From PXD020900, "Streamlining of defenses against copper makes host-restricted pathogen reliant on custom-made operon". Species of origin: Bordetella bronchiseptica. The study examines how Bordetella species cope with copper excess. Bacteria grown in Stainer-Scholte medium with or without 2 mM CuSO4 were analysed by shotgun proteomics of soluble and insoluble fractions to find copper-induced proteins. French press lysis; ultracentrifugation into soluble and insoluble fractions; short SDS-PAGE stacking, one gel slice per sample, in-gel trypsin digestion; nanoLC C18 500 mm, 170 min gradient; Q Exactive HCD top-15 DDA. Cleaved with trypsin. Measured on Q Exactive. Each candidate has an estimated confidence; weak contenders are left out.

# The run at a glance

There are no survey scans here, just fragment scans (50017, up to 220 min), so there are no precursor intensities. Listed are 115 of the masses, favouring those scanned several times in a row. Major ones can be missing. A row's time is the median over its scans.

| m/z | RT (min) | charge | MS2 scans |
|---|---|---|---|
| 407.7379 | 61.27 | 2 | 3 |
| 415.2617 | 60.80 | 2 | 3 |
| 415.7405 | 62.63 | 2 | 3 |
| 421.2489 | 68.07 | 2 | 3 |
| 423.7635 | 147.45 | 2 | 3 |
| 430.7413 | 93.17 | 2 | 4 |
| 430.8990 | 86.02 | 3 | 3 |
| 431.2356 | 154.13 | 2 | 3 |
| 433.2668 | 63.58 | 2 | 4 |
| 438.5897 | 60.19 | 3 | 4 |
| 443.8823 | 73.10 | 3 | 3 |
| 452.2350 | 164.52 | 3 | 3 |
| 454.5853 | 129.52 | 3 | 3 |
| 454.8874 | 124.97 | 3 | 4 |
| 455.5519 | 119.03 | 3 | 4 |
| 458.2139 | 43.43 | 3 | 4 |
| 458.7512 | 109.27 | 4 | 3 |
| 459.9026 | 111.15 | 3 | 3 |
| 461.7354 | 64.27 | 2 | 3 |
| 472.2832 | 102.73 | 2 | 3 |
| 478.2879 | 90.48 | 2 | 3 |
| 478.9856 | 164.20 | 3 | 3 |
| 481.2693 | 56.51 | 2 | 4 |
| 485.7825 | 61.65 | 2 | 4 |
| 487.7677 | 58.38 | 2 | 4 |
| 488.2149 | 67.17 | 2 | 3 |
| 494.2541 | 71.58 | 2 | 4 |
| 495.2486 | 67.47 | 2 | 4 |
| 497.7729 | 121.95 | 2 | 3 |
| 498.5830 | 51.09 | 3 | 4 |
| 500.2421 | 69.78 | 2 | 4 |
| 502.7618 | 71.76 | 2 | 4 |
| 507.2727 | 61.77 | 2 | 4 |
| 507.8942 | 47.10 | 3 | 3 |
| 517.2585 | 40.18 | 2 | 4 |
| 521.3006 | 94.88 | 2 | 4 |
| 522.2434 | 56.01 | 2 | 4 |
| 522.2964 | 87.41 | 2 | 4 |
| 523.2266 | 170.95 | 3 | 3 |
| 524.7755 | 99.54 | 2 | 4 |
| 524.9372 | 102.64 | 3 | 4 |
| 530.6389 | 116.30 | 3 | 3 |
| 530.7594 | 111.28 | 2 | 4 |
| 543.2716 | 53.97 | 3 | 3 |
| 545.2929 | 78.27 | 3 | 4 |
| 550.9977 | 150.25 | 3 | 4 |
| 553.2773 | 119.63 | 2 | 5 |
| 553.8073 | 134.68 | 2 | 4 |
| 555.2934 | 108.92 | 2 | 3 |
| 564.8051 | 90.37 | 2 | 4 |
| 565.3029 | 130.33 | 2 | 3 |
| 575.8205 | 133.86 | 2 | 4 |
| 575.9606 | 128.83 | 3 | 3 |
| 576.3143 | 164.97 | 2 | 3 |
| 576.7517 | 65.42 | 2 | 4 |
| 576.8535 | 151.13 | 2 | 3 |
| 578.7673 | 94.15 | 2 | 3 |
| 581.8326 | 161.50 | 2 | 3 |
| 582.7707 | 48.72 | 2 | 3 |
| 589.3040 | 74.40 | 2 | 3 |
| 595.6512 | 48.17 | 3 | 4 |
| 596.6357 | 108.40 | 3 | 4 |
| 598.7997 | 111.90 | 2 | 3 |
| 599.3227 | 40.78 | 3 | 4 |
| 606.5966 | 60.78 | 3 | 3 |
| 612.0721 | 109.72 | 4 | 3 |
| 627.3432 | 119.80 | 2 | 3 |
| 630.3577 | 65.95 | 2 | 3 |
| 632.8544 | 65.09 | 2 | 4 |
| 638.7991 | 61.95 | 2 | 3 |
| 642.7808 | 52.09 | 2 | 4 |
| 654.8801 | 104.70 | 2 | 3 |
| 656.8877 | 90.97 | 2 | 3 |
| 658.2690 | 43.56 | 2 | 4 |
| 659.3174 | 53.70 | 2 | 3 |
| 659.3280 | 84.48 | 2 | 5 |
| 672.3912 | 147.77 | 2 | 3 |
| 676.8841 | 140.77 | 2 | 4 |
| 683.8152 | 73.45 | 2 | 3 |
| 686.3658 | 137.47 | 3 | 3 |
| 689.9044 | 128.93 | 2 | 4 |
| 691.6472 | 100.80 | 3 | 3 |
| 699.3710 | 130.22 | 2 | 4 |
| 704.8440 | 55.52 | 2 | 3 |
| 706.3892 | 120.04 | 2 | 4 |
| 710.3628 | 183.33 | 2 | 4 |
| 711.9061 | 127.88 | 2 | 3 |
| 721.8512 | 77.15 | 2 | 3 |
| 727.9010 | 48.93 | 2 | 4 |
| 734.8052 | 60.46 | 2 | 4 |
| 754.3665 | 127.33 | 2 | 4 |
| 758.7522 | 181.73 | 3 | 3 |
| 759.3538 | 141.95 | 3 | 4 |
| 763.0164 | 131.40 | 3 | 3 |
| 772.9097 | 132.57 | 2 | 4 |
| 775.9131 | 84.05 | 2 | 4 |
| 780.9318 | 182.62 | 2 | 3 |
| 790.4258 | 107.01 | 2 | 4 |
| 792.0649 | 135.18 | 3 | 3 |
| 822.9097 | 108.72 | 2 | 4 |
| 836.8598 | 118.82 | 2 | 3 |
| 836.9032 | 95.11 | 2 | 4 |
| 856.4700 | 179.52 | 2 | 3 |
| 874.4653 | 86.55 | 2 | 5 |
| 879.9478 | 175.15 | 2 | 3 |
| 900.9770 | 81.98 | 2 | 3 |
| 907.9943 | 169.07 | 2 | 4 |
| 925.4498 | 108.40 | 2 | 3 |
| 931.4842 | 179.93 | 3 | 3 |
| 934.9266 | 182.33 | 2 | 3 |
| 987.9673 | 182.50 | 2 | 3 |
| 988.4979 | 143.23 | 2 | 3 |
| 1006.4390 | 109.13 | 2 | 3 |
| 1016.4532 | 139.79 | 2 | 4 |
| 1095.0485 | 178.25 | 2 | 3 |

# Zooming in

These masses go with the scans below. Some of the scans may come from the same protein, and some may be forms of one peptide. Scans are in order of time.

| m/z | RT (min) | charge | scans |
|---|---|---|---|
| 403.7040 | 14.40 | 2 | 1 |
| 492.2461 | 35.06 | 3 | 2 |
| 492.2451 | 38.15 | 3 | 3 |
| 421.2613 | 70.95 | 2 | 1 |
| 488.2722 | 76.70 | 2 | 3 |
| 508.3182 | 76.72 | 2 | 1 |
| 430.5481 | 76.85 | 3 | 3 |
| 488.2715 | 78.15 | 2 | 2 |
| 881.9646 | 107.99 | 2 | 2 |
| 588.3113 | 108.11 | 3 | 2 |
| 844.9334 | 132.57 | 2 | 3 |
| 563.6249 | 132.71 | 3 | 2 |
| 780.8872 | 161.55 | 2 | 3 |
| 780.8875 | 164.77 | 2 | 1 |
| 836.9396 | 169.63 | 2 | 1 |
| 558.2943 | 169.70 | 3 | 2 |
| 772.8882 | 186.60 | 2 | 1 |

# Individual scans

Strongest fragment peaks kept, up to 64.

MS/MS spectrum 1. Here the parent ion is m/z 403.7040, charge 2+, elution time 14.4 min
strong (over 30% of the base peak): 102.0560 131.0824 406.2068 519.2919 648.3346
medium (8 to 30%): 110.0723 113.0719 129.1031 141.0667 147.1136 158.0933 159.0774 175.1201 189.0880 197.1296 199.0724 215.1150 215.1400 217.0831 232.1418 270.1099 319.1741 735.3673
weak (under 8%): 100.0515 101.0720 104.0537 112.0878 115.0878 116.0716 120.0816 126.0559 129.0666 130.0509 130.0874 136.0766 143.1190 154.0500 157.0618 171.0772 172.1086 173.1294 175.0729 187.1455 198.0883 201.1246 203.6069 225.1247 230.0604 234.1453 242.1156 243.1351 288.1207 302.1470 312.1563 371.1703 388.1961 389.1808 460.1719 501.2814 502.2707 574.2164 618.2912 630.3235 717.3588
Assigned peaks: y1+ 175.1201; y2+ 232.1418; y3+ 319.1741; y4+ 406.2068; y4++ 203.6069; y5+ 519.2919; y6+ 648.3346; y7+ 735.3673; b2+ 159.0774; b3+ 288.1207; y1-NH3+ 158.0933; y2-NH3+ 215.1150; y3-NH3+ 302.1470; y4-H2O+ 388.1961; y4-NH3+ 389.1808; y5-H2O+ 501.2814; y6-H2O+ 630.3235; y7-H2O+ 717.3588; b2-H2O+ 141.0667; b3-H2O+ 270.1099; a2+ 131.0824; internal SS-H2O 157.0618; internal IS-CO 173.1294; internal SS 175.0729; internal SE-CO 189.0880; internal SE-H2O 199.0724; internal IS 201.1246; internal EI-CO 215.1400; internal SE 217.0831; internal EI-H2O 225.1247; internal EI 243.1351; Imm-E 102.0560; Imm-R-NH3 112.0878
Candidates:
1. ASEISSGR (confident)

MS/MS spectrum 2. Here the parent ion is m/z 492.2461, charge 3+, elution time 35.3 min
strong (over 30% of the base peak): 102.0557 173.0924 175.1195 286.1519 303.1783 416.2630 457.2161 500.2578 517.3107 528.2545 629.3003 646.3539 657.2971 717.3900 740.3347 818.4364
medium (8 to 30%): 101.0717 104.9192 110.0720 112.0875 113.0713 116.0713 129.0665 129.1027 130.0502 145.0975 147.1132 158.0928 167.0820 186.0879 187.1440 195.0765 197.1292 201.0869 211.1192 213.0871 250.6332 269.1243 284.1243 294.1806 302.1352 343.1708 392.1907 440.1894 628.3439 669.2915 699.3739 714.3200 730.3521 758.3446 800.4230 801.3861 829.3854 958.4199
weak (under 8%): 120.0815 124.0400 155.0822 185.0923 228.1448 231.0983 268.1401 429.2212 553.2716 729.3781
Assigned peaks: y1+ 175.1195; y2+ 303.1783; y3+ 416.2630; y4+ 517.3107; y5+ 646.3539; y6+ 717.3900; y7+ 818.4364; b2+ 228.1448; b3+ 343.1708; b4+ 457.2161; b5+ 528.2545; b6+ 657.2971; b7+ 758.3446; b8+ 829.3854; b9+ 958.4199; y1-NH3+ 158.0928; y2-NH3+ 286.1519; y5-H2O+ 628.3439; y6-H2O+ 699.3739; y7-H2O+ 800.4230; b2-NH3+ 211.1192; b4-NH3+ 440.1894; b7-H2O+ 740.3347; a4+ 429.2212; a5+ 500.2578; a6+ 629.3003; a7+ 730.3521; a8+ 801.3861; internal TA-CO 145.0975; internal TA-H2O 155.0822; internal TA 173.0924; internal NA 186.0879; internal AE 201.0869; internal ET-H2O 213.0871; internal ET 231.0983; internal AET-H2O 284.1243; internal AET 302.1352; Imm-Q 101.0717; Imm-E 102.0557; Imm-R-NH3 112.0875
Candidates:
1. ARDNAETAETIQR (confident)

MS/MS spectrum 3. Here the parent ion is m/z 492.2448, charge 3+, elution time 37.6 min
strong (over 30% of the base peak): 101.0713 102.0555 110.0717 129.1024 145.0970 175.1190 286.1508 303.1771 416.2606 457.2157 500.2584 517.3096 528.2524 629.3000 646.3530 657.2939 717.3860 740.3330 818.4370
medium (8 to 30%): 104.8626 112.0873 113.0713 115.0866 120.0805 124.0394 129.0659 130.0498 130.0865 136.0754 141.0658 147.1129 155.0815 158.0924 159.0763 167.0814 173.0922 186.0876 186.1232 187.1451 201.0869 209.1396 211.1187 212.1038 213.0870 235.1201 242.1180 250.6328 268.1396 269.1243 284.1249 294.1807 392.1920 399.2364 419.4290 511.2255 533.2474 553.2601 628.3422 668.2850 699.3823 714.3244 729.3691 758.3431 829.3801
Same precursor as scan 2, but 2 min later. The peaks in common include that scan's b8+, y1+, y2+, y3+, y4+, y5+, y6+ and y7+.
Assigned peaks: y1+ 175.1190; y2+ 303.1771; y3+ 416.2606; y4+ 517.3096; y5+ 646.3530; y6+ 717.3860; y7+ 818.4370; b4+ 457.2157; b5+ 528.2524; b6+ 657.2939; b7+ 758.3431; b8+ 829.3801; y1-NH3+ 158.0924; y2-NH3+ 286.1508; y3-NH3+ 399.2364; y5-H2O+ 628.3422; y6-H2O+ 699.3823; b2-NH3+ 211.1187; b5-NH3+ 511.2255; b7-H2O+ 740.3330; a5+ 500.2584; a6+ 629.3000; internal TA-CO 145.0970; internal TA-H2O 155.0815; internal TA 173.0922; internal NA 186.0876; internal AE 201.0869; Imm-Q 101.0713; Imm-E 102.0555; Imm-R-NH3 112.0873
Candidates:
1. ARDNAETAETIQR (confident)

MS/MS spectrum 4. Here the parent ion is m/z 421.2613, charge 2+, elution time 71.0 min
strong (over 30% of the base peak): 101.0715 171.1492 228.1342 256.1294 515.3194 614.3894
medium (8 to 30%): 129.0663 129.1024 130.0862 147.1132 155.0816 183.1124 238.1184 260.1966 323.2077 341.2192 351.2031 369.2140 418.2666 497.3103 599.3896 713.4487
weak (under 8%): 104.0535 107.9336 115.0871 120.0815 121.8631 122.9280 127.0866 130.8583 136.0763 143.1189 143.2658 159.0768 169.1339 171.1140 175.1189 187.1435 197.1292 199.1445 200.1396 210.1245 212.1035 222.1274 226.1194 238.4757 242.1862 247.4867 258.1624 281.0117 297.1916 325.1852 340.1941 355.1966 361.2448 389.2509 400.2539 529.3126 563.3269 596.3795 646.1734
Assigned peaks: y1+ 147.1132; y2+ 260.1966; y3+ 361.2448; y4+ 418.2666; y5+ 515.3194; y5++ 258.1624; y6+ 614.3894; y7+ 713.4487; b2+ 129.0663; b3+ 228.1342; y1-H2O+ 129.1024; y1-NH3+ 130.0862; y2-H2O+ 242.1862; y4-H2O+ 400.2539; y5-H2O+ 497.3103; y6-H2O+ 596.3795; b3-H2O+ 210.1245; a2+ 101.0715; a3+ 200.1396; internal PG-CO 127.0866; internal AV-CO 143.1189; internal PG 155.0816; internal GT 159.0768; internal VP-CO 169.1339; internal AV 171.1140; internal VV-CO 171.1492; internal VP 197.1292; internal VV 199.1445; internal PGT-H2O 238.1184; internal PGT 256.1294; internal VPGT 355.1966; internal PGTI 369.2140
Candidates:
1. GAVVPGTIK (confident)

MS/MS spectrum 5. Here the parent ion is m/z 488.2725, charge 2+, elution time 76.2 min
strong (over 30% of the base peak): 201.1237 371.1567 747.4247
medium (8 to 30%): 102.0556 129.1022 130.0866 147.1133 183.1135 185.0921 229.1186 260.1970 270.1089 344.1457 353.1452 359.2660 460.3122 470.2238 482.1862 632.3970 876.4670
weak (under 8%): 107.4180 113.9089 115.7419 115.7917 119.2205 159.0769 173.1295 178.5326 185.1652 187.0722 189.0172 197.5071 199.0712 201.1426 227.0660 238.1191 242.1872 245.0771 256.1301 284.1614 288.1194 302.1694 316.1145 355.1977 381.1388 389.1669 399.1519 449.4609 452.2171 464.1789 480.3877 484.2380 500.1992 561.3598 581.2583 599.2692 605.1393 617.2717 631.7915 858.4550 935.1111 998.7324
Assigned peaks: y1+ 147.1133; y2+ 260.1970; y3+ 359.2660; y4+ 460.3122; y5+ 561.3598; y6+ 632.3970; y7+ 747.4247; y8+ 876.4670; b2+ 229.1186; b3+ 344.1457; b6+ 617.2717; y1-H2O+ 129.1022; y1-NH3+ 130.0866; y2-H2O+ 242.1872; y8-H2O+ 858.4550; b6-H2O+ 599.2692; a2+ 201.1237; internal DA-CO 159.0769; internal DA 187.0722; internal ED-H2O 227.0660; internal ED 245.0771; internal DAT-H2O 270.1089; internal TTV-H2O 284.1614; internal DAT 288.1194; internal TTV 302.1694; internal EDA 316.1145; internal DATT 389.1669; Imm-E 102.0556
Candidates:
1. VEDATTVLK (confident)

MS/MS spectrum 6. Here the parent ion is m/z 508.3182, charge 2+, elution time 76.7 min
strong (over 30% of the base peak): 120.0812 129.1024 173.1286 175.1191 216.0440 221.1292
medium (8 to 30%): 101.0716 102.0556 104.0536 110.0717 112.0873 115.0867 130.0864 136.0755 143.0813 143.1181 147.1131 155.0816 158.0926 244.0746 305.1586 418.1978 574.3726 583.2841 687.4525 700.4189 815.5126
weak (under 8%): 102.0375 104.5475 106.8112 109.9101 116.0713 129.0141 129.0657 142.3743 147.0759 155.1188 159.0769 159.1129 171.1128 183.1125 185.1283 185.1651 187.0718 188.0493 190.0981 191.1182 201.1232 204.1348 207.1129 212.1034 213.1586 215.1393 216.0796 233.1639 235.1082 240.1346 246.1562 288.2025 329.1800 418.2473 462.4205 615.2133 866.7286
Assigned peaks: y1+ 175.1191; y2+ 246.1562; y5+ 574.3726; y6+ 687.4525; y7+ 815.5126; b2+ 201.1232; b3+ 329.1800; y1-NH3+ 158.0926; b2-H2O+ 183.1125; a2+ 173.1286; Imm-Q 101.0716; Imm-R-NH3 112.0873
Candidates:
1. SIQLSIKAR (confident)

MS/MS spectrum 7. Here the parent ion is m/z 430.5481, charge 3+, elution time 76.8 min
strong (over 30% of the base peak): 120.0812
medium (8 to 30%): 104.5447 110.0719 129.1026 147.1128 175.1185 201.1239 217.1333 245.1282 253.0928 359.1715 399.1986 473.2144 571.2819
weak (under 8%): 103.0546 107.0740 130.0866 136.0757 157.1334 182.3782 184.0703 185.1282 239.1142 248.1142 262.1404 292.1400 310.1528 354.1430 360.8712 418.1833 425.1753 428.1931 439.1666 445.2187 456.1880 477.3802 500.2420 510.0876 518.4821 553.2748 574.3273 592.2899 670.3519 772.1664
Assigned peaks: y1+ 147.1128; y2+ 262.1404; y3+ 399.1986; y4+ 500.2420; y5+ 571.2819; y6+ 670.3519; b2+ 245.1282; b3+ 359.1715; b4+ 473.2144; y1-H2O+ 129.1026; y1-NH3+ 130.0866; y5-H2O+ 553.2748; b4-NH3+ 456.1880; a2+ 217.1333; a4+ 445.2187; internal TH 239.1142; internal HD 253.0928; internal ATH-H2O 292.1400; internal ATH 310.1528; internal THD 354.1430; internal ATHD 425.1753; Imm-H 110.0719; Imm-F 120.0812
Candidates:
1. PFNNFVATHDK (confident)

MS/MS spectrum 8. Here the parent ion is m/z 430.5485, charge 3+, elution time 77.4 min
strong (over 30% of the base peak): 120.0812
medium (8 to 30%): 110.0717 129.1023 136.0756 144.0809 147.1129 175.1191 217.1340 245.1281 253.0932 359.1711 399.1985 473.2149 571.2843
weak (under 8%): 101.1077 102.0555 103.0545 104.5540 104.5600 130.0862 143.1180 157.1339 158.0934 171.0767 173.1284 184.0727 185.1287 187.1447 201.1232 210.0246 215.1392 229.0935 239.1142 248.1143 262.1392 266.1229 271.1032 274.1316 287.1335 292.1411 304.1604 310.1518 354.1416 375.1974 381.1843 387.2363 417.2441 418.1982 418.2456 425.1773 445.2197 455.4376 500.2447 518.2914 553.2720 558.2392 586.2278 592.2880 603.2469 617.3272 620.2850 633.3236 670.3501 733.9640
Same precursor as scan 7. Shared peaks include scan 7's b3+, b4+, y1+, y2+, y3+, y4+, y5+ and y6+.
Assigned peaks: y1+ 147.1129; y2+ 262.1392; y3+ 399.1985; y4+ 500.2447; y5+ 571.2843; y6+ 670.3501; b2+ 245.1281; b3+ 359.1711; b4+ 473.2149; b5+ 620.2850; y1-H2O+ 129.1023; y1-NH3+ 130.0862; y3-H2O+ 381.1843; y5-H2O+ 553.2720; a2+ 217.1340; a4+ 445.2197; a5+ 592.2880; internal NN 229.0935; internal TH 239.1142; internal HD 253.0932; internal ATH-H2O 292.1411; internal ATH 310.1518; internal THD 354.1416; internal ATHD 425.1773; Imm-K 101.1077; Imm-H 110.0717; Imm-F 120.0812
Candidates:
1. PFNNFVATHDK (confident)

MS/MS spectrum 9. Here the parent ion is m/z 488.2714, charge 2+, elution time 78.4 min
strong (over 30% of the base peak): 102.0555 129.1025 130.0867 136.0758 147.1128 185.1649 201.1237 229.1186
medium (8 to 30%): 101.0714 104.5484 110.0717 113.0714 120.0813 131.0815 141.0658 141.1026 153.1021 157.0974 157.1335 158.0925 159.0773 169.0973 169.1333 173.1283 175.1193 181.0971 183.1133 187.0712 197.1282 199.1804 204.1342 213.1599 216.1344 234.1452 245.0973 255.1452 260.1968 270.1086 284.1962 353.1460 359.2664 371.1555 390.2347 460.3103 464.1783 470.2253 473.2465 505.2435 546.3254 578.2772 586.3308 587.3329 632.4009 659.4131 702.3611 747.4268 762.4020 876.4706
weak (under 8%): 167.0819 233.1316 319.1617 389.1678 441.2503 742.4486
The same precursor as scan 5, but 2 min later. Recurring here: that scan's b2+, y1+, y2+, y3+, y4+, y6+, y7+ and y8+.
Assigned peaks: y1+ 147.1128; y2+ 260.1968; y3+ 359.2664; y4+ 460.3103; y6+ 632.4009; y7+ 747.4268; y8+ 876.4706; b2+ 229.1186; y1-H2O+ 129.1025; y1-NH3+ 130.0867; a2+ 201.1237; internal DATT 389.1678; Imm-E 102.0555
Candidates:
1. VEDATTVLK (confident)

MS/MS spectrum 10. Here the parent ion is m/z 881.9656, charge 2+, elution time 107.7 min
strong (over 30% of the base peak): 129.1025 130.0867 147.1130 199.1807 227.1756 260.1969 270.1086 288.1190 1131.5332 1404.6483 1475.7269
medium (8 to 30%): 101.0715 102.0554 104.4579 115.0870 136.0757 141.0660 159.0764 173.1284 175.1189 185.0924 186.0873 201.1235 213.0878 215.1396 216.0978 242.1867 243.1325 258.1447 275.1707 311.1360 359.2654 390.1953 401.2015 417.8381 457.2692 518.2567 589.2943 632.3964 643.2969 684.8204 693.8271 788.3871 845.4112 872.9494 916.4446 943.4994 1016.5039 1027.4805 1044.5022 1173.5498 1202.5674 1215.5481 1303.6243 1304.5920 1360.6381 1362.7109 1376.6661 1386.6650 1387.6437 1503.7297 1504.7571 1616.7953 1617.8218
Against scan 5, this peptide measures about 787.39 Da heavier. Recurring here: that scan's y1+, y2+, y3+ and y6+. Moved by the same mass: scan 5's b2+ to 1016.5039 (b10+ here), b3+ to 1131.5332 (b11+ here), b6+ to 1404.6483 (b14+ here).
Assigned peaks: y1+ 147.1130; y2+ 260.1969; y3+ 359.2654; y6+ 632.3964; y13+ 1362.7109; b2+ 159.0764; b3+ 288.1190; b4+ 401.2015; b8+ 788.3871; b10+ 1016.5039; b11+ 1131.5332; b12+ 1202.5674; b13+ 1303.6243; b14+ 1404.6483; b15+ 1503.7297; b16+ 1616.7953; y1-H2O+ 129.1025; y1-NH3+ 130.0867; y2-H2O+ 242.1867; b2-H2O+ 141.0660; b3-H2O+ 270.1086; b13-H2O++ 643.2969; b14-H2O+ 1386.6650; b14-NH3+ 1387.6437; b14-H2O++ 693.8271; a14+ 1376.6661; a15+ 1475.7269; parent-H2O++ 872.9494; internal IS-CO 173.1284; internal IS 201.1235; internal EI-CO 215.1396; internal EI 243.1325; Imm-E 102.0554
Candidates:
1. ASEISSGRVEDATTVLK (confident)
Further peaks fit a co-eluting peptide: LIETMEQAGAQAGADQK [z=2] - b2+ 227.1756; y2+ 275.1707; y3+ 390.1953; b4+ 457.2692; y5+ 518.2567; y6+ 589.2943; b7+ 845.4112; b8+ 916.4446; b10+ 1044.5022; y12+ 1173.5498; y13+ 1304.5920

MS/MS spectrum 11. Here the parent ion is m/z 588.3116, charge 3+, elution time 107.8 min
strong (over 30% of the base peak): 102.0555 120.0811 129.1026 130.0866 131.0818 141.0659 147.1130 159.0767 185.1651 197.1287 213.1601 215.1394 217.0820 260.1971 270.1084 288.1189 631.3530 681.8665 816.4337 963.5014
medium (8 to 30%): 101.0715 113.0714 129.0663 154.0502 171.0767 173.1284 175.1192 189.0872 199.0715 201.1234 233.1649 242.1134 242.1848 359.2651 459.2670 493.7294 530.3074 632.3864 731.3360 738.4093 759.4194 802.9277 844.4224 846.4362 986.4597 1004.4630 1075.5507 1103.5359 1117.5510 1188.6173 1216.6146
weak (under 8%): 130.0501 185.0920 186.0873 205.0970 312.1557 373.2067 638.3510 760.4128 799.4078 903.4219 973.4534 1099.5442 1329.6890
Same neutral mass as scan 10, in a different charge state and at about the same time. Shared peaks include scan 10's b2+, b3+, y1+, y2+ and y3+.
Assigned peaks: y1+ 147.1130; y2+ 260.1971; y3+ 359.2651; y12++ 638.3510; y13++ 681.8665; y14++ 738.4093; y15++ 802.9277; b2+ 159.0767; b3+ 288.1189; y1-H2O+ 129.1026; y1-NH3+ 130.0866; y2-H2O+ 242.1848; b2-H2O+ 141.0659; b3-H2O+ 270.1084; a2+ 131.0818; internal ATTV 373.2067; Imm-E 102.0555
Candidates:
1. ASEISSGRVEDATTVLK (confident)
Further peaks fit a co-eluting peptide: VLFGQTAANVR [z=2] - y1+ 175.1192; b2+ 213.1601; y4+ 459.2670; y5+ 530.3074; y6+ 631.3530; y8+ 816.4337; y9+ 963.5014

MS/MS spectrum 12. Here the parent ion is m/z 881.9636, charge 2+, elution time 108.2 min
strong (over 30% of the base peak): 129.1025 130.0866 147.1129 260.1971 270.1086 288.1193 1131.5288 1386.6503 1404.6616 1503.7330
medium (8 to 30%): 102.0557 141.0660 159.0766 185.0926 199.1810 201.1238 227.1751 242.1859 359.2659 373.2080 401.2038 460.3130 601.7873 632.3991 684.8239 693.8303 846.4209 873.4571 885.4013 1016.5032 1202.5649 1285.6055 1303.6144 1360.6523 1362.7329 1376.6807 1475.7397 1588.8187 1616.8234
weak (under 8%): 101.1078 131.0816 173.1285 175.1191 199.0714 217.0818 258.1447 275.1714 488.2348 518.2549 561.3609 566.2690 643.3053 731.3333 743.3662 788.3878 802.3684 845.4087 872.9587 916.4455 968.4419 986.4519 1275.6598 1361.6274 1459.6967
The same neutral mass as scan 11, at another charge and at about the same time. Shared peaks include scan 11's b2+, b3+, y1+, y2+ and y3+.
Assigned peaks: y1+ 147.1129; y2+ 260.1971; y3+ 359.2659; y4+ 460.3130; y5+ 561.3609; y6+ 632.3991; y13+ 1362.7329; b2+ 159.0766; b3+ 288.1193; b4+ 401.2038; b5+ 488.2348; b8+ 788.3878; b10+ 1016.5032; b11+ 1131.5288; b11++ 566.2690; b12+ 1202.5649; b12++ 601.7873; b13+ 1303.6144; b14+ 1404.6616; b15+ 1503.7330; b16+ 1616.8234; y1-H2O+ 129.1025; y1-NH3+ 130.0866; y2-H2O+ 242.1859; b2-H2O+ 141.0660; b3-H2O+ 270.1086; b13-H2O+ 1285.6055; b13-H2O++ 643.3053; b14-H2O+ 1386.6503; b14-H2O++ 693.8303; b15-H2O++ 743.3662; a2+ 131.0816; a4+ 373.2080; a15+ 1475.7397; a16+ 1588.8187; parent-H2O++ 872.9587; parent-NH3++ 873.4571; internal IS-CO 173.1285; internal SE-H2O 199.0714; internal IS 201.1238; internal SE 217.0818; Imm-K 101.1078; Imm-E 102.0557
Candidates:
1. ASEISSGRVEDATTVLK (confident)

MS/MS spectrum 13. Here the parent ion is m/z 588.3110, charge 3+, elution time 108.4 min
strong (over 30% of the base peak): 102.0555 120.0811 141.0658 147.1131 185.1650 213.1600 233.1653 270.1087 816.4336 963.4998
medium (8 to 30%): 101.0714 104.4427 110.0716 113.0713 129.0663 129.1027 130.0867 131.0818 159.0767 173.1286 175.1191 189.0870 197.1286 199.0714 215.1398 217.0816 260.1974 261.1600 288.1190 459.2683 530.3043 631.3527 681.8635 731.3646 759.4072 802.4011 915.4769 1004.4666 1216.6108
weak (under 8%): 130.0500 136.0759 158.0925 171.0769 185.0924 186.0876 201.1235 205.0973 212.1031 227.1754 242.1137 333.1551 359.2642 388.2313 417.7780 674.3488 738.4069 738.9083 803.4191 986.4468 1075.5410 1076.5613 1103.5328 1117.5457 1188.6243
Same neutral mass as scan 12, at another charge and at about the same time. The peaks in common include scan 12's b2+, b3+, y1+, y2+ and y3+.
Assigned peaks: y1+ 147.1131; y2+ 260.1974; y3+ 359.2642; y13++ 681.8635; y14++ 738.4069; b2+ 159.0767; b3+ 288.1190; y1-H2O+ 129.1027; y1-NH3+ 130.0867; b2-H2O+ 141.0658; b3-H2O+ 270.1087; a2+ 131.0818; Imm-E 102.0555; y14++ isotope 738.9083
Candidates:
1. ASEISSGRVEDATTVLK (fairly confident)
Further peaks fit a co-eluting peptide: VLFGQTAANVR [z=2] - y1+ 175.1191; b2+ 213.1600; y3+ 388.2313; y4+ 459.2683; y5+ 530.3043; y6+ 631.3527; y7+ 759.4072; y8+ 816.4336; y9+ 963.4998

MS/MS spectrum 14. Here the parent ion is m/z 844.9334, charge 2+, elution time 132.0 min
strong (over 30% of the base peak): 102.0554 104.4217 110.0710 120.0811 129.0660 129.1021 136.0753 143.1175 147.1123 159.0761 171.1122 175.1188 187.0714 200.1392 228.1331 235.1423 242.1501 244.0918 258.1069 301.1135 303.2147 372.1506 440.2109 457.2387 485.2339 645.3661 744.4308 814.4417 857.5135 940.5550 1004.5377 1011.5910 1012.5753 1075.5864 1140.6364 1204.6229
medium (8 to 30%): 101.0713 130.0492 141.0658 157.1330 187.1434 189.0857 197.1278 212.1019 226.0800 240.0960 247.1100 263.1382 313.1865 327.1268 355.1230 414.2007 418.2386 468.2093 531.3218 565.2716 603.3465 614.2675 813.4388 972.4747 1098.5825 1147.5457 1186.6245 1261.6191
Assigned peaks: y1+ 147.1123; y2+ 303.2147; y3+ 418.2386; y4+ 531.3218; y5+ 645.3661; y6+ 744.4308; y7+ 857.5135; y8+ 1004.5377; y9+ 1075.5864; y10+ 1204.6229; b2+ 129.0660; b3+ 258.1069; b4+ 372.1506; b5+ 485.2339; b6+ 614.2675; y1-H2O+ 129.1021; y8-CH4SO+ 940.5550; y9-CH4SO+ 1011.5910; y10-CH4SO+ 1140.6364; y10-H2O+ 1186.6245; b3-H2O+ 240.0960; b4-NH3+ 355.1230; b5-NH3+ 468.2093; a2+ 101.0713; a5+ 457.2387; internal GEN 301.1135; Imm-E 102.0554
Candidates:
1. AGENIEAM[Oxidation]IVNIDRK (confident)

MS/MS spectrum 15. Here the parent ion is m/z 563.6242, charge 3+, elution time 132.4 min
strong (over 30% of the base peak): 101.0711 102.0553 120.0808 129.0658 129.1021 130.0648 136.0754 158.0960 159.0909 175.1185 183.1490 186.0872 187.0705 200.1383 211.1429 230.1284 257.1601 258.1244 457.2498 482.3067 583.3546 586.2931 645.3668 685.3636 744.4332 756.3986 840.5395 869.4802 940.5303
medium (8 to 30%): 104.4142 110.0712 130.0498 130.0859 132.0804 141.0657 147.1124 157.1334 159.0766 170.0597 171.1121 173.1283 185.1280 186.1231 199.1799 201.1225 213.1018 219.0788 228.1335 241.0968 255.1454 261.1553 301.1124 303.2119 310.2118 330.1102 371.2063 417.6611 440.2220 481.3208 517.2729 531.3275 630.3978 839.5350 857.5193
The same neutral mass as scan 14, in a different charge state and at about the same time. Shared peaks include scan 14's b2+, y1+, y2+, y4+, y5+, y6+ and y7+.
Assigned peaks: y1+ 147.1124; y2+ 303.2119; y4+ 531.3275; y5+ 645.3668; y6+ 744.4332; y7+ 857.5193; b2+ 129.0658; y1-H2O+ 129.1021; y1-NH3+ 130.0859; y4-H2O++ 257.1601; a2+ 101.0711; Imm-E 102.0553
Candidates:
1. AGENIEAM[Oxidation]IVNIDRK (fairly confident)

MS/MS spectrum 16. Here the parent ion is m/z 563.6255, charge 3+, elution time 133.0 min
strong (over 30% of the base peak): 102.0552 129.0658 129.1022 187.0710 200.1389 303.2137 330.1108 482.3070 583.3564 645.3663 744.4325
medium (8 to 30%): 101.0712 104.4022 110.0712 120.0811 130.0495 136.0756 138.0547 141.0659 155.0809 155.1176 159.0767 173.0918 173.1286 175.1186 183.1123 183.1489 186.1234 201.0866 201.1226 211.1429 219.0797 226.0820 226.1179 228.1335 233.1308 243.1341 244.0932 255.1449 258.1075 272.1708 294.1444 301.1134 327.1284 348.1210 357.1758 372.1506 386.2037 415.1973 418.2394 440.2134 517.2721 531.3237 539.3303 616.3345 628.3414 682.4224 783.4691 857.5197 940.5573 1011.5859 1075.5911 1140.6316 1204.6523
The same neutral mass as scan 14, in a different charge state. The peaks in common include that scan's b4+, y2+, y3+, y4+, y5+, y6+, y7+ and y9+.
Assigned peaks: y2+ 303.2137; y3+ 418.2394; y4+ 531.3237; y5+ 645.3663; y6+ 744.4325; y7+ 857.5197; y9+ 1075.5911; b2+ 129.0658; b3+ 258.1075; b4+ 372.1506; y1-H2O+ 129.1022; y5-NH3+ 628.3414; y8-CH4SO+ 940.5573; y9-CH4SO+ 1011.5859; y10-CH4SO+ 1140.6316; a2+ 101.0712; internal GEN 301.1134; internal EAM[Oxidation]-H2O 330.1108; internal EAM[Oxidation] 348.1210; internal ENI 357.1758; Imm-E 102.0552
Candidates:
1. AGENIEAM[Oxidation]IVNIDRK (confident)
Further peaks fit a co-eluting peptide: GKYGVEVTATVTPLPR [z=3] - y1+ 175.1186; b2+ 186.1234; y2+ 272.1708; y4+ 482.3070; y5+ 583.3564; y6+ 682.4224; y7+ 783.4691

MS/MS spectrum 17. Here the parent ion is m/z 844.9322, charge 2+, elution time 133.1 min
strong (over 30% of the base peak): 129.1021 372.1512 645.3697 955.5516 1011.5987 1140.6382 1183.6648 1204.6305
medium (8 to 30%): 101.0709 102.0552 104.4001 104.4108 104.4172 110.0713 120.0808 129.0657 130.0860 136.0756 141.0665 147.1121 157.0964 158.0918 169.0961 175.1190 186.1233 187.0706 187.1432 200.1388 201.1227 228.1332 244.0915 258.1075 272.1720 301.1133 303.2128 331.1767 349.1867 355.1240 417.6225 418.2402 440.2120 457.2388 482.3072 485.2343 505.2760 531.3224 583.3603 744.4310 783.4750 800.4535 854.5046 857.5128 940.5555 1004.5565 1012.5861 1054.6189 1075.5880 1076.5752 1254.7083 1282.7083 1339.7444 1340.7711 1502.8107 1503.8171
The same neutral mass as scan 15, at another charge. The peaks in common include scan 15's b2+, y1+, y2+, y4+, y5+, y6+ and y7+.
Assigned peaks: y1+ 147.1121; y2+ 303.2128; y3+ 418.2402; y4+ 531.3224; y5+ 645.3697; y6+ 744.4310; y7+ 857.5128; y8+ 1004.5565; y9+ 1075.5880; y10+ 1204.6305; b2+ 129.0657; b3+ 258.1075; b4+ 372.1512; b5+ 485.2343; y1-H2O+ 129.1021; y1-NH3+ 130.0860; y8-CH4SO+ 940.5555; y10-CH4SO+ 1140.6382; b4-NH3+ 355.1240; a2+ 101.0709; a5+ 457.2388; internal GEN 301.1133; Imm-E 102.0552
Candidates:
1. AGENIEAM[Oxidation]IVNIDRK (confident)
Further peaks fit a co-eluting peptide: GKYGVEVTATVTPLPR [z=2] - y1+ 175.1190; b2+ 186.1233; y2+ 272.1720; b3+ 349.1867; y4+ 482.3072; b5+ 505.2760; y7+ 783.4750; y8+ 854.5046; y9+ 955.5516; y10+ 1054.6189; y11+ 1183.6648; y13+ 1339.7444; y14+ 1502.8107

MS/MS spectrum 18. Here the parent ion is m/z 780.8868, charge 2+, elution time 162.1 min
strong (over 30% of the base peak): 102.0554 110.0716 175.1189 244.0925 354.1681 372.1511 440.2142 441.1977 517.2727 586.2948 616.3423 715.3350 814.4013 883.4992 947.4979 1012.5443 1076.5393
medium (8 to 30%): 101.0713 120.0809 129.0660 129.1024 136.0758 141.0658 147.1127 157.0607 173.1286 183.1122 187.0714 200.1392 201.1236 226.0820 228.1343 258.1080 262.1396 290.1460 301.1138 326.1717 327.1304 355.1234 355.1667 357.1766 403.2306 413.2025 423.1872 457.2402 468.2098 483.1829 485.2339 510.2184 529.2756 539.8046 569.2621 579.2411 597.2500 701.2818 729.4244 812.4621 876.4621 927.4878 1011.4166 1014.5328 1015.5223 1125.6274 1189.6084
Compared with scan 17, this peptide measures about 128.09 Da lighter. Shared peaks include scan 17's b2+, b3+, b4+ and b5+. Shifted by that mass: that scan's y2+ to 175.1189 (y1+ here), y3+ to 290.1460 (y2+ here), y4+ to 403.2306 (y3+ here), y5+ to 517.2727 (y4+ here), y6+ to 616.3423 (y5+ here).
Assigned peaks: y1+ 175.1189; y2+ 290.1460; y3+ 403.2306; y4+ 517.2727; y5+ 616.3423; y6+ 729.4244; y7+ 876.4621; y8+ 947.4979; y9+ 1076.5393; b2+ 129.0660; b3+ 258.1080; b4+ 372.1511; b5+ 485.2339; y7-CH4SO+ 812.4621; y8-CH4SO+ 883.4992; y9-CH4SO+ 1012.5443; y10-CH4SO+ 1125.6274; b4-NH3+ 355.1234; b5-NH3+ 468.2098; b6-NH3+ 597.2500; a2+ 101.0713; a5+ 457.2402; internal GEN 301.1138; internal ENI 357.1766; Imm-E 102.0554
Candidates:
1. AGENIEAM[Oxidation]IVNIDR (confident)

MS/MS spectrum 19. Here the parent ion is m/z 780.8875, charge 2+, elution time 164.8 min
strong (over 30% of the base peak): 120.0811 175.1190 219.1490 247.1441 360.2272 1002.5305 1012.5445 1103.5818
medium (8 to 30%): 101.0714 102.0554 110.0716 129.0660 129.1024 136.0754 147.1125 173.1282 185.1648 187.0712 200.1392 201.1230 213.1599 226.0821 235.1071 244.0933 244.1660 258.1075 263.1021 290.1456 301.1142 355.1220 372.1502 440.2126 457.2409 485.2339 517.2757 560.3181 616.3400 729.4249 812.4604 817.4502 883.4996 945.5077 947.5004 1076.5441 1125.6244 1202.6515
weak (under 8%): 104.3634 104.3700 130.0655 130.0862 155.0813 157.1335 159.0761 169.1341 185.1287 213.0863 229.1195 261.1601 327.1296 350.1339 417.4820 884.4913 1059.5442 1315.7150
Same precursor as scan 18, but 3 min later. The peaks in common include scan 18's b5+, y1+, y2+, y4+, y5+, y6+, y8+ and y9+.
Assigned peaks: y1+ 175.1190; y2+ 290.1456; y4+ 517.2757; y5+ 616.3400; y6+ 729.4249; y8+ 947.5004; y9+ 1076.5441; b2+ 129.0660; b3+ 258.1075; b4+ 372.1502; b5+ 485.2339; y7-CH4SO+ 812.4604; y8-CH4SO+ 883.4996; y9-CH4SO+ 1012.5445; y10-CH4SO+ 1125.6244; b4-NH3+ 355.1220; a2+ 101.0714; a5+ 457.2409; Imm-E 102.0554
Candidates:
1. AGENIEAM[Oxidation]IVNIDR (confident)
Further peaks fit a co-eluting peptide: VFIVTGGASGLGAGTVR [z=2] - b2+ 247.1441; b3+ 360.2272; y6+ 560.3181; y9+ 817.4502; y11+ 945.5077; y12+ 1002.5305; y13+ 1103.5818; y14+ 1202.6515

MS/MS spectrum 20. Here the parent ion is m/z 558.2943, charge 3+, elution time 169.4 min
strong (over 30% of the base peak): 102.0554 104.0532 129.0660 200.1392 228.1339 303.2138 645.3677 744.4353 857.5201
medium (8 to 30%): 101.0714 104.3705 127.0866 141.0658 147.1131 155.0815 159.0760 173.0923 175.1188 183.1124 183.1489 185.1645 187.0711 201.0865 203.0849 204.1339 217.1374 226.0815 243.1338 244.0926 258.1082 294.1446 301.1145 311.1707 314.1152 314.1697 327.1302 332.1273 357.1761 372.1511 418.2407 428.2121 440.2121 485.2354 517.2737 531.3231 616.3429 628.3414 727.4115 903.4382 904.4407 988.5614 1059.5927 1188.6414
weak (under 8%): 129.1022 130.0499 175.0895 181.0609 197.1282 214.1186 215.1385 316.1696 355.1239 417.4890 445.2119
Relative to scan 17, this peptide measures about 15.99 Da lighter. Shared peaks include scan 17's b5+, y1+, y2+, y3+, y4+, y5+, y6+ and y7+. Shifted by that mass: scan 17's y8+ to 988.5614, y9+ to 1059.5927, y10+ to 1188.6414.
Assigned peaks: y1+ 147.1131; y2+ 303.2138; y3+ 418.2407; y4+ 531.3231; y5+ 645.3677; y6+ 744.4353; y7+ 857.5201; y8+ 988.5614; y9+ 1059.5927; y10+ 1188.6414; b2+ 129.0660; b3+ 258.1082; b4+ 372.1511; b5+ 485.2354; y1-H2O+ 129.1022; y5-NH3+ 628.3414; y6-NH3+ 727.4115; b4-NH3+ 355.1239; a2+ 101.0714; internal GE-CO 159.0760; internal EA-CO 173.0923; internal AM-CO 175.0895; internal GE 187.0711; internal NI-CO 200.1392; internal EA 201.0865; internal AM 203.0849; internal VN 214.1186; internal IE-CO 215.1385; internal EN-H2O 226.0815; internal NI 228.1339; internal IE 243.1338; internal EN 244.0926; internal GEN 301.1145; internal EAM-H2O 314.1152; internal IEA 314.1697; internal AMI 316.1696; internal EAM 332.1273; internal ENI 357.1761; internal NIEA 428.2121; internal IEAM 445.2119; Imm-E 102.0554; Imm-M 104.0532
Candidates:
1. AGENIEAMIVNIDRK (confident)

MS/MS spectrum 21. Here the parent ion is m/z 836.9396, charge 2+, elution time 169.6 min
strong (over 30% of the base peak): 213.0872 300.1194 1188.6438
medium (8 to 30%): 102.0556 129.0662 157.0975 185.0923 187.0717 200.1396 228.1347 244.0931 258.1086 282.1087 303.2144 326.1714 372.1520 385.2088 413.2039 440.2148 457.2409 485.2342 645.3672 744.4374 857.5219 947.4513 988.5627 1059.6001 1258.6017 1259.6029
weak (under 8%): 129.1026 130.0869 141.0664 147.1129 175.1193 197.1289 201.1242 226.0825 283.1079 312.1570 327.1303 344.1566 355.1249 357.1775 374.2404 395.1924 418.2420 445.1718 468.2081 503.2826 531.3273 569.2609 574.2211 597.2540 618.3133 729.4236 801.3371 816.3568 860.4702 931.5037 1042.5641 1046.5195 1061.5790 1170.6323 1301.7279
The same neutral mass as scan 20, at another charge and at about the same time. Recurring here: that scan's y3+, y4+, y5+, y6+, y7+, y8+, y9+ and y10+.
Assigned peaks: y1+ 147.1129; y2+ 303.2144; y3+ 418.2420; y4+ 531.3273; y5+ 645.3672; y6+ 744.4374; y7+ 857.5219; y8+ 988.5627; y9+ 1059.6001; y10+ 1188.6438; y11+ 1301.7279; b2+ 129.0662; b3+ 258.1086; b4+ 372.1520; b5+ 485.2342; b8+ 816.3568; y1-H2O+ 129.1026; y1-NH3+ 130.0869; y9-NH3+ 1042.5641; y10-H2O+ 1170.6323; b4-NH3+ 355.1249; b5-NH3+ 468.2081; b6-NH3+ 597.2540; a4+ 344.1566; a5+ 457.2409; internal ENI 357.1775; Imm-E 102.0556
Candidates:
1. AGENIEAMIVNIDRK (confident)
Further peaks fit a co-eluting peptide: SPDLPDVPTMDEAGVK [z=2] - b2+ 185.0923; b3+ 300.1194; y4+ 374.2404; b4+ 413.2039; y5+ 503.2826; y6+ 618.3133; y9+ 947.4513; y10+ 1046.5195; y12+ 1258.6017

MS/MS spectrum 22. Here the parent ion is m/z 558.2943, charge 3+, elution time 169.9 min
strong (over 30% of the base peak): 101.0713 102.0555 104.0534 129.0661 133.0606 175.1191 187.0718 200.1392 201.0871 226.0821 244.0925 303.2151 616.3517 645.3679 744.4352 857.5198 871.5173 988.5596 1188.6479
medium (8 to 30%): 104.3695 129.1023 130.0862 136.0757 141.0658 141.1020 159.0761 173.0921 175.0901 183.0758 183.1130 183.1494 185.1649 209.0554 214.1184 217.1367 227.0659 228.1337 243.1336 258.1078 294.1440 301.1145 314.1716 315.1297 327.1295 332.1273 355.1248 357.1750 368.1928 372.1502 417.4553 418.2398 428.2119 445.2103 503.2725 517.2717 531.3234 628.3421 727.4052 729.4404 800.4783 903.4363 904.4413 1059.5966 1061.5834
Same precursor as scan 20. The peaks in common include scan 20's y3+, y4+, y5+, y6+, y7+, y8+, y9+ and y10+.
Assigned peaks: y2+ 303.2151; y3+ 418.2398; y4+ 531.3234; y5+ 645.3679; y6+ 744.4352; y7+ 857.5198; y8+ 988.5596; y9+ 1059.5966; y10+ 1188.6479; b2+ 129.0661; b3+ 258.1078; b4+ 372.1502; y1-H2O+ 129.1023; y1-NH3+ 130.0862; y5-NH3+ 628.3421; y6-NH3+ 727.4052; b4-NH3+ 355.1248; a2+ 101.0713; internal GEN 301.1145; internal IEA 314.1716; internal EAM 332.1273; internal ENI 357.1750; internal NIEA 428.2119; internal IEAM 445.2103; Imm-E 102.0555; Imm-M 104.0534
Candidates:
1. AGENIEAMIVNIDRK (confident)

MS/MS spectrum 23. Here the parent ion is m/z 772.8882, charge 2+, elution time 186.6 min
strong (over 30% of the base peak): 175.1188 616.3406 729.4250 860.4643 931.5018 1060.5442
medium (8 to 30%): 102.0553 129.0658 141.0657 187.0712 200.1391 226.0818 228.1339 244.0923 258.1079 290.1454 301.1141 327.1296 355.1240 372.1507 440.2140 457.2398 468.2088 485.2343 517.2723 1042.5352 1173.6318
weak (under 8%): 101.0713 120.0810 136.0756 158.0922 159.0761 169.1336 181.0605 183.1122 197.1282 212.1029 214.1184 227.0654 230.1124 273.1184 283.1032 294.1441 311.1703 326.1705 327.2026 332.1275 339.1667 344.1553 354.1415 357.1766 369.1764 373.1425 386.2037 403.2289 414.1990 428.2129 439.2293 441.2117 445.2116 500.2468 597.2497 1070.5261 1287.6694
Relative to scan 18, the neutral mass is about 16.00 Da lighter. Shared peaks include scan 18's b4+, b5+, y1+, y2+, y3+, y4+, y5+ and y6+. Shifted by that mass: scan 18's y7+ to 860.4643, y8+ to 931.5018, y9+ to 1060.5442.
Assigned peaks: y1+ 175.1188; y2+ 290.1454; y3+ 403.2289; y4+ 517.2723; y5+ 616.3406; y6+ 729.4250; y7+ 860.4643; y8+ 931.5018; y9+ 1060.5442; y10+ 1173.6318; y11+ 1287.6694; b2+ 129.0658; b3+ 258.1079; b4+ 372.1507; b5+ 485.2343; y1-NH3+ 158.0922; y2-NH3+ 273.1184; y3-NH3+ 386.2037; y4-NH3+ 500.2468; y9-H2O+ 1042.5352; b4-H2O+ 354.1415; b4-NH3+ 355.1240; b5-NH3+ 468.2088; b6-NH3+ 597.2497; a2+ 101.0713; a3+ 230.1124; a4+ 344.1553; a5+ 457.2398; internal GE-CO 159.0761; internal GE 187.0712; internal NI-CO 200.1391; internal VN 214.1184; internal EN-H2O 226.0818; internal NI 228.1339; internal EN 244.0923; internal GEN-H2O 283.1032; internal GEN 301.1141; internal IVN 327.2026; internal EAM 332.1275; internal ENI-H2O 339.1667; internal ENI 357.1766; internal GENI 414.1990; internal NIEA 428.2129; internal IEAM 445.2116; Imm-E 102.0553
Candidates:
1. AGENIEAMIVNIDR (confident)

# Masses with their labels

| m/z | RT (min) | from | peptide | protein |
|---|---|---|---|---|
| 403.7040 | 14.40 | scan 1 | ASEISSGR | rpsA |
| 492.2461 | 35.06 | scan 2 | ARDNAETAETIQR | rpsA |
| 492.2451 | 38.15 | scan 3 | ARDNAETAETIQR | rpsA |
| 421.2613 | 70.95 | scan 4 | GAVVPGTIK | rpsA |
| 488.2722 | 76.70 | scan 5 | VEDATTVLK | rpsA |
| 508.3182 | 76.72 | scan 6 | SIQLSIKAR | rpsA |
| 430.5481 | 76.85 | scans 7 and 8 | PFNNFVATHDK | rpsA |
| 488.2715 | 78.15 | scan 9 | VEDATTVLK | rpsA |
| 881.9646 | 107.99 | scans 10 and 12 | ASEISSGRVEDATTVLK | rpsA |
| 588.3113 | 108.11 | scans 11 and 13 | ASEISSGRVEDATTVLK | rpsA |
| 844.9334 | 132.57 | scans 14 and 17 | AGENIEAM[Oxidation]IVNIDRK | rpsA |
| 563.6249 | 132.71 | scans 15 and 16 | AGENIEAM[Oxidation]IVNIDRK | rpsA |
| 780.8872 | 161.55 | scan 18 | AGENIEAM[Oxidation]IVNIDR | rpsA |
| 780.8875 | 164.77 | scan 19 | AGENIEAM[Oxidation]IVNIDR | rpsA |
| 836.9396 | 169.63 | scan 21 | AGENIEAMIVNIDRK | rpsA |
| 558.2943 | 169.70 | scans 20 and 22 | AGENIEAMIVNIDRK | rpsA |
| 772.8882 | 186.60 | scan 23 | AGENIEAMIVNIDR | rpsA |

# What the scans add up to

- Scans 1, 2, 3, 4, 5, 6, 7, 8, 9, 10, 11, 12, 13, 14, 15, 16, 17, 18, 19, 20, 21, 22 and 23: 9 peptides of 30S ribosomal protein S1 (rpsA, A0ABR4RBB5). These scans cover residues 450-469, 490-521 and 524-543 of its 571 residues.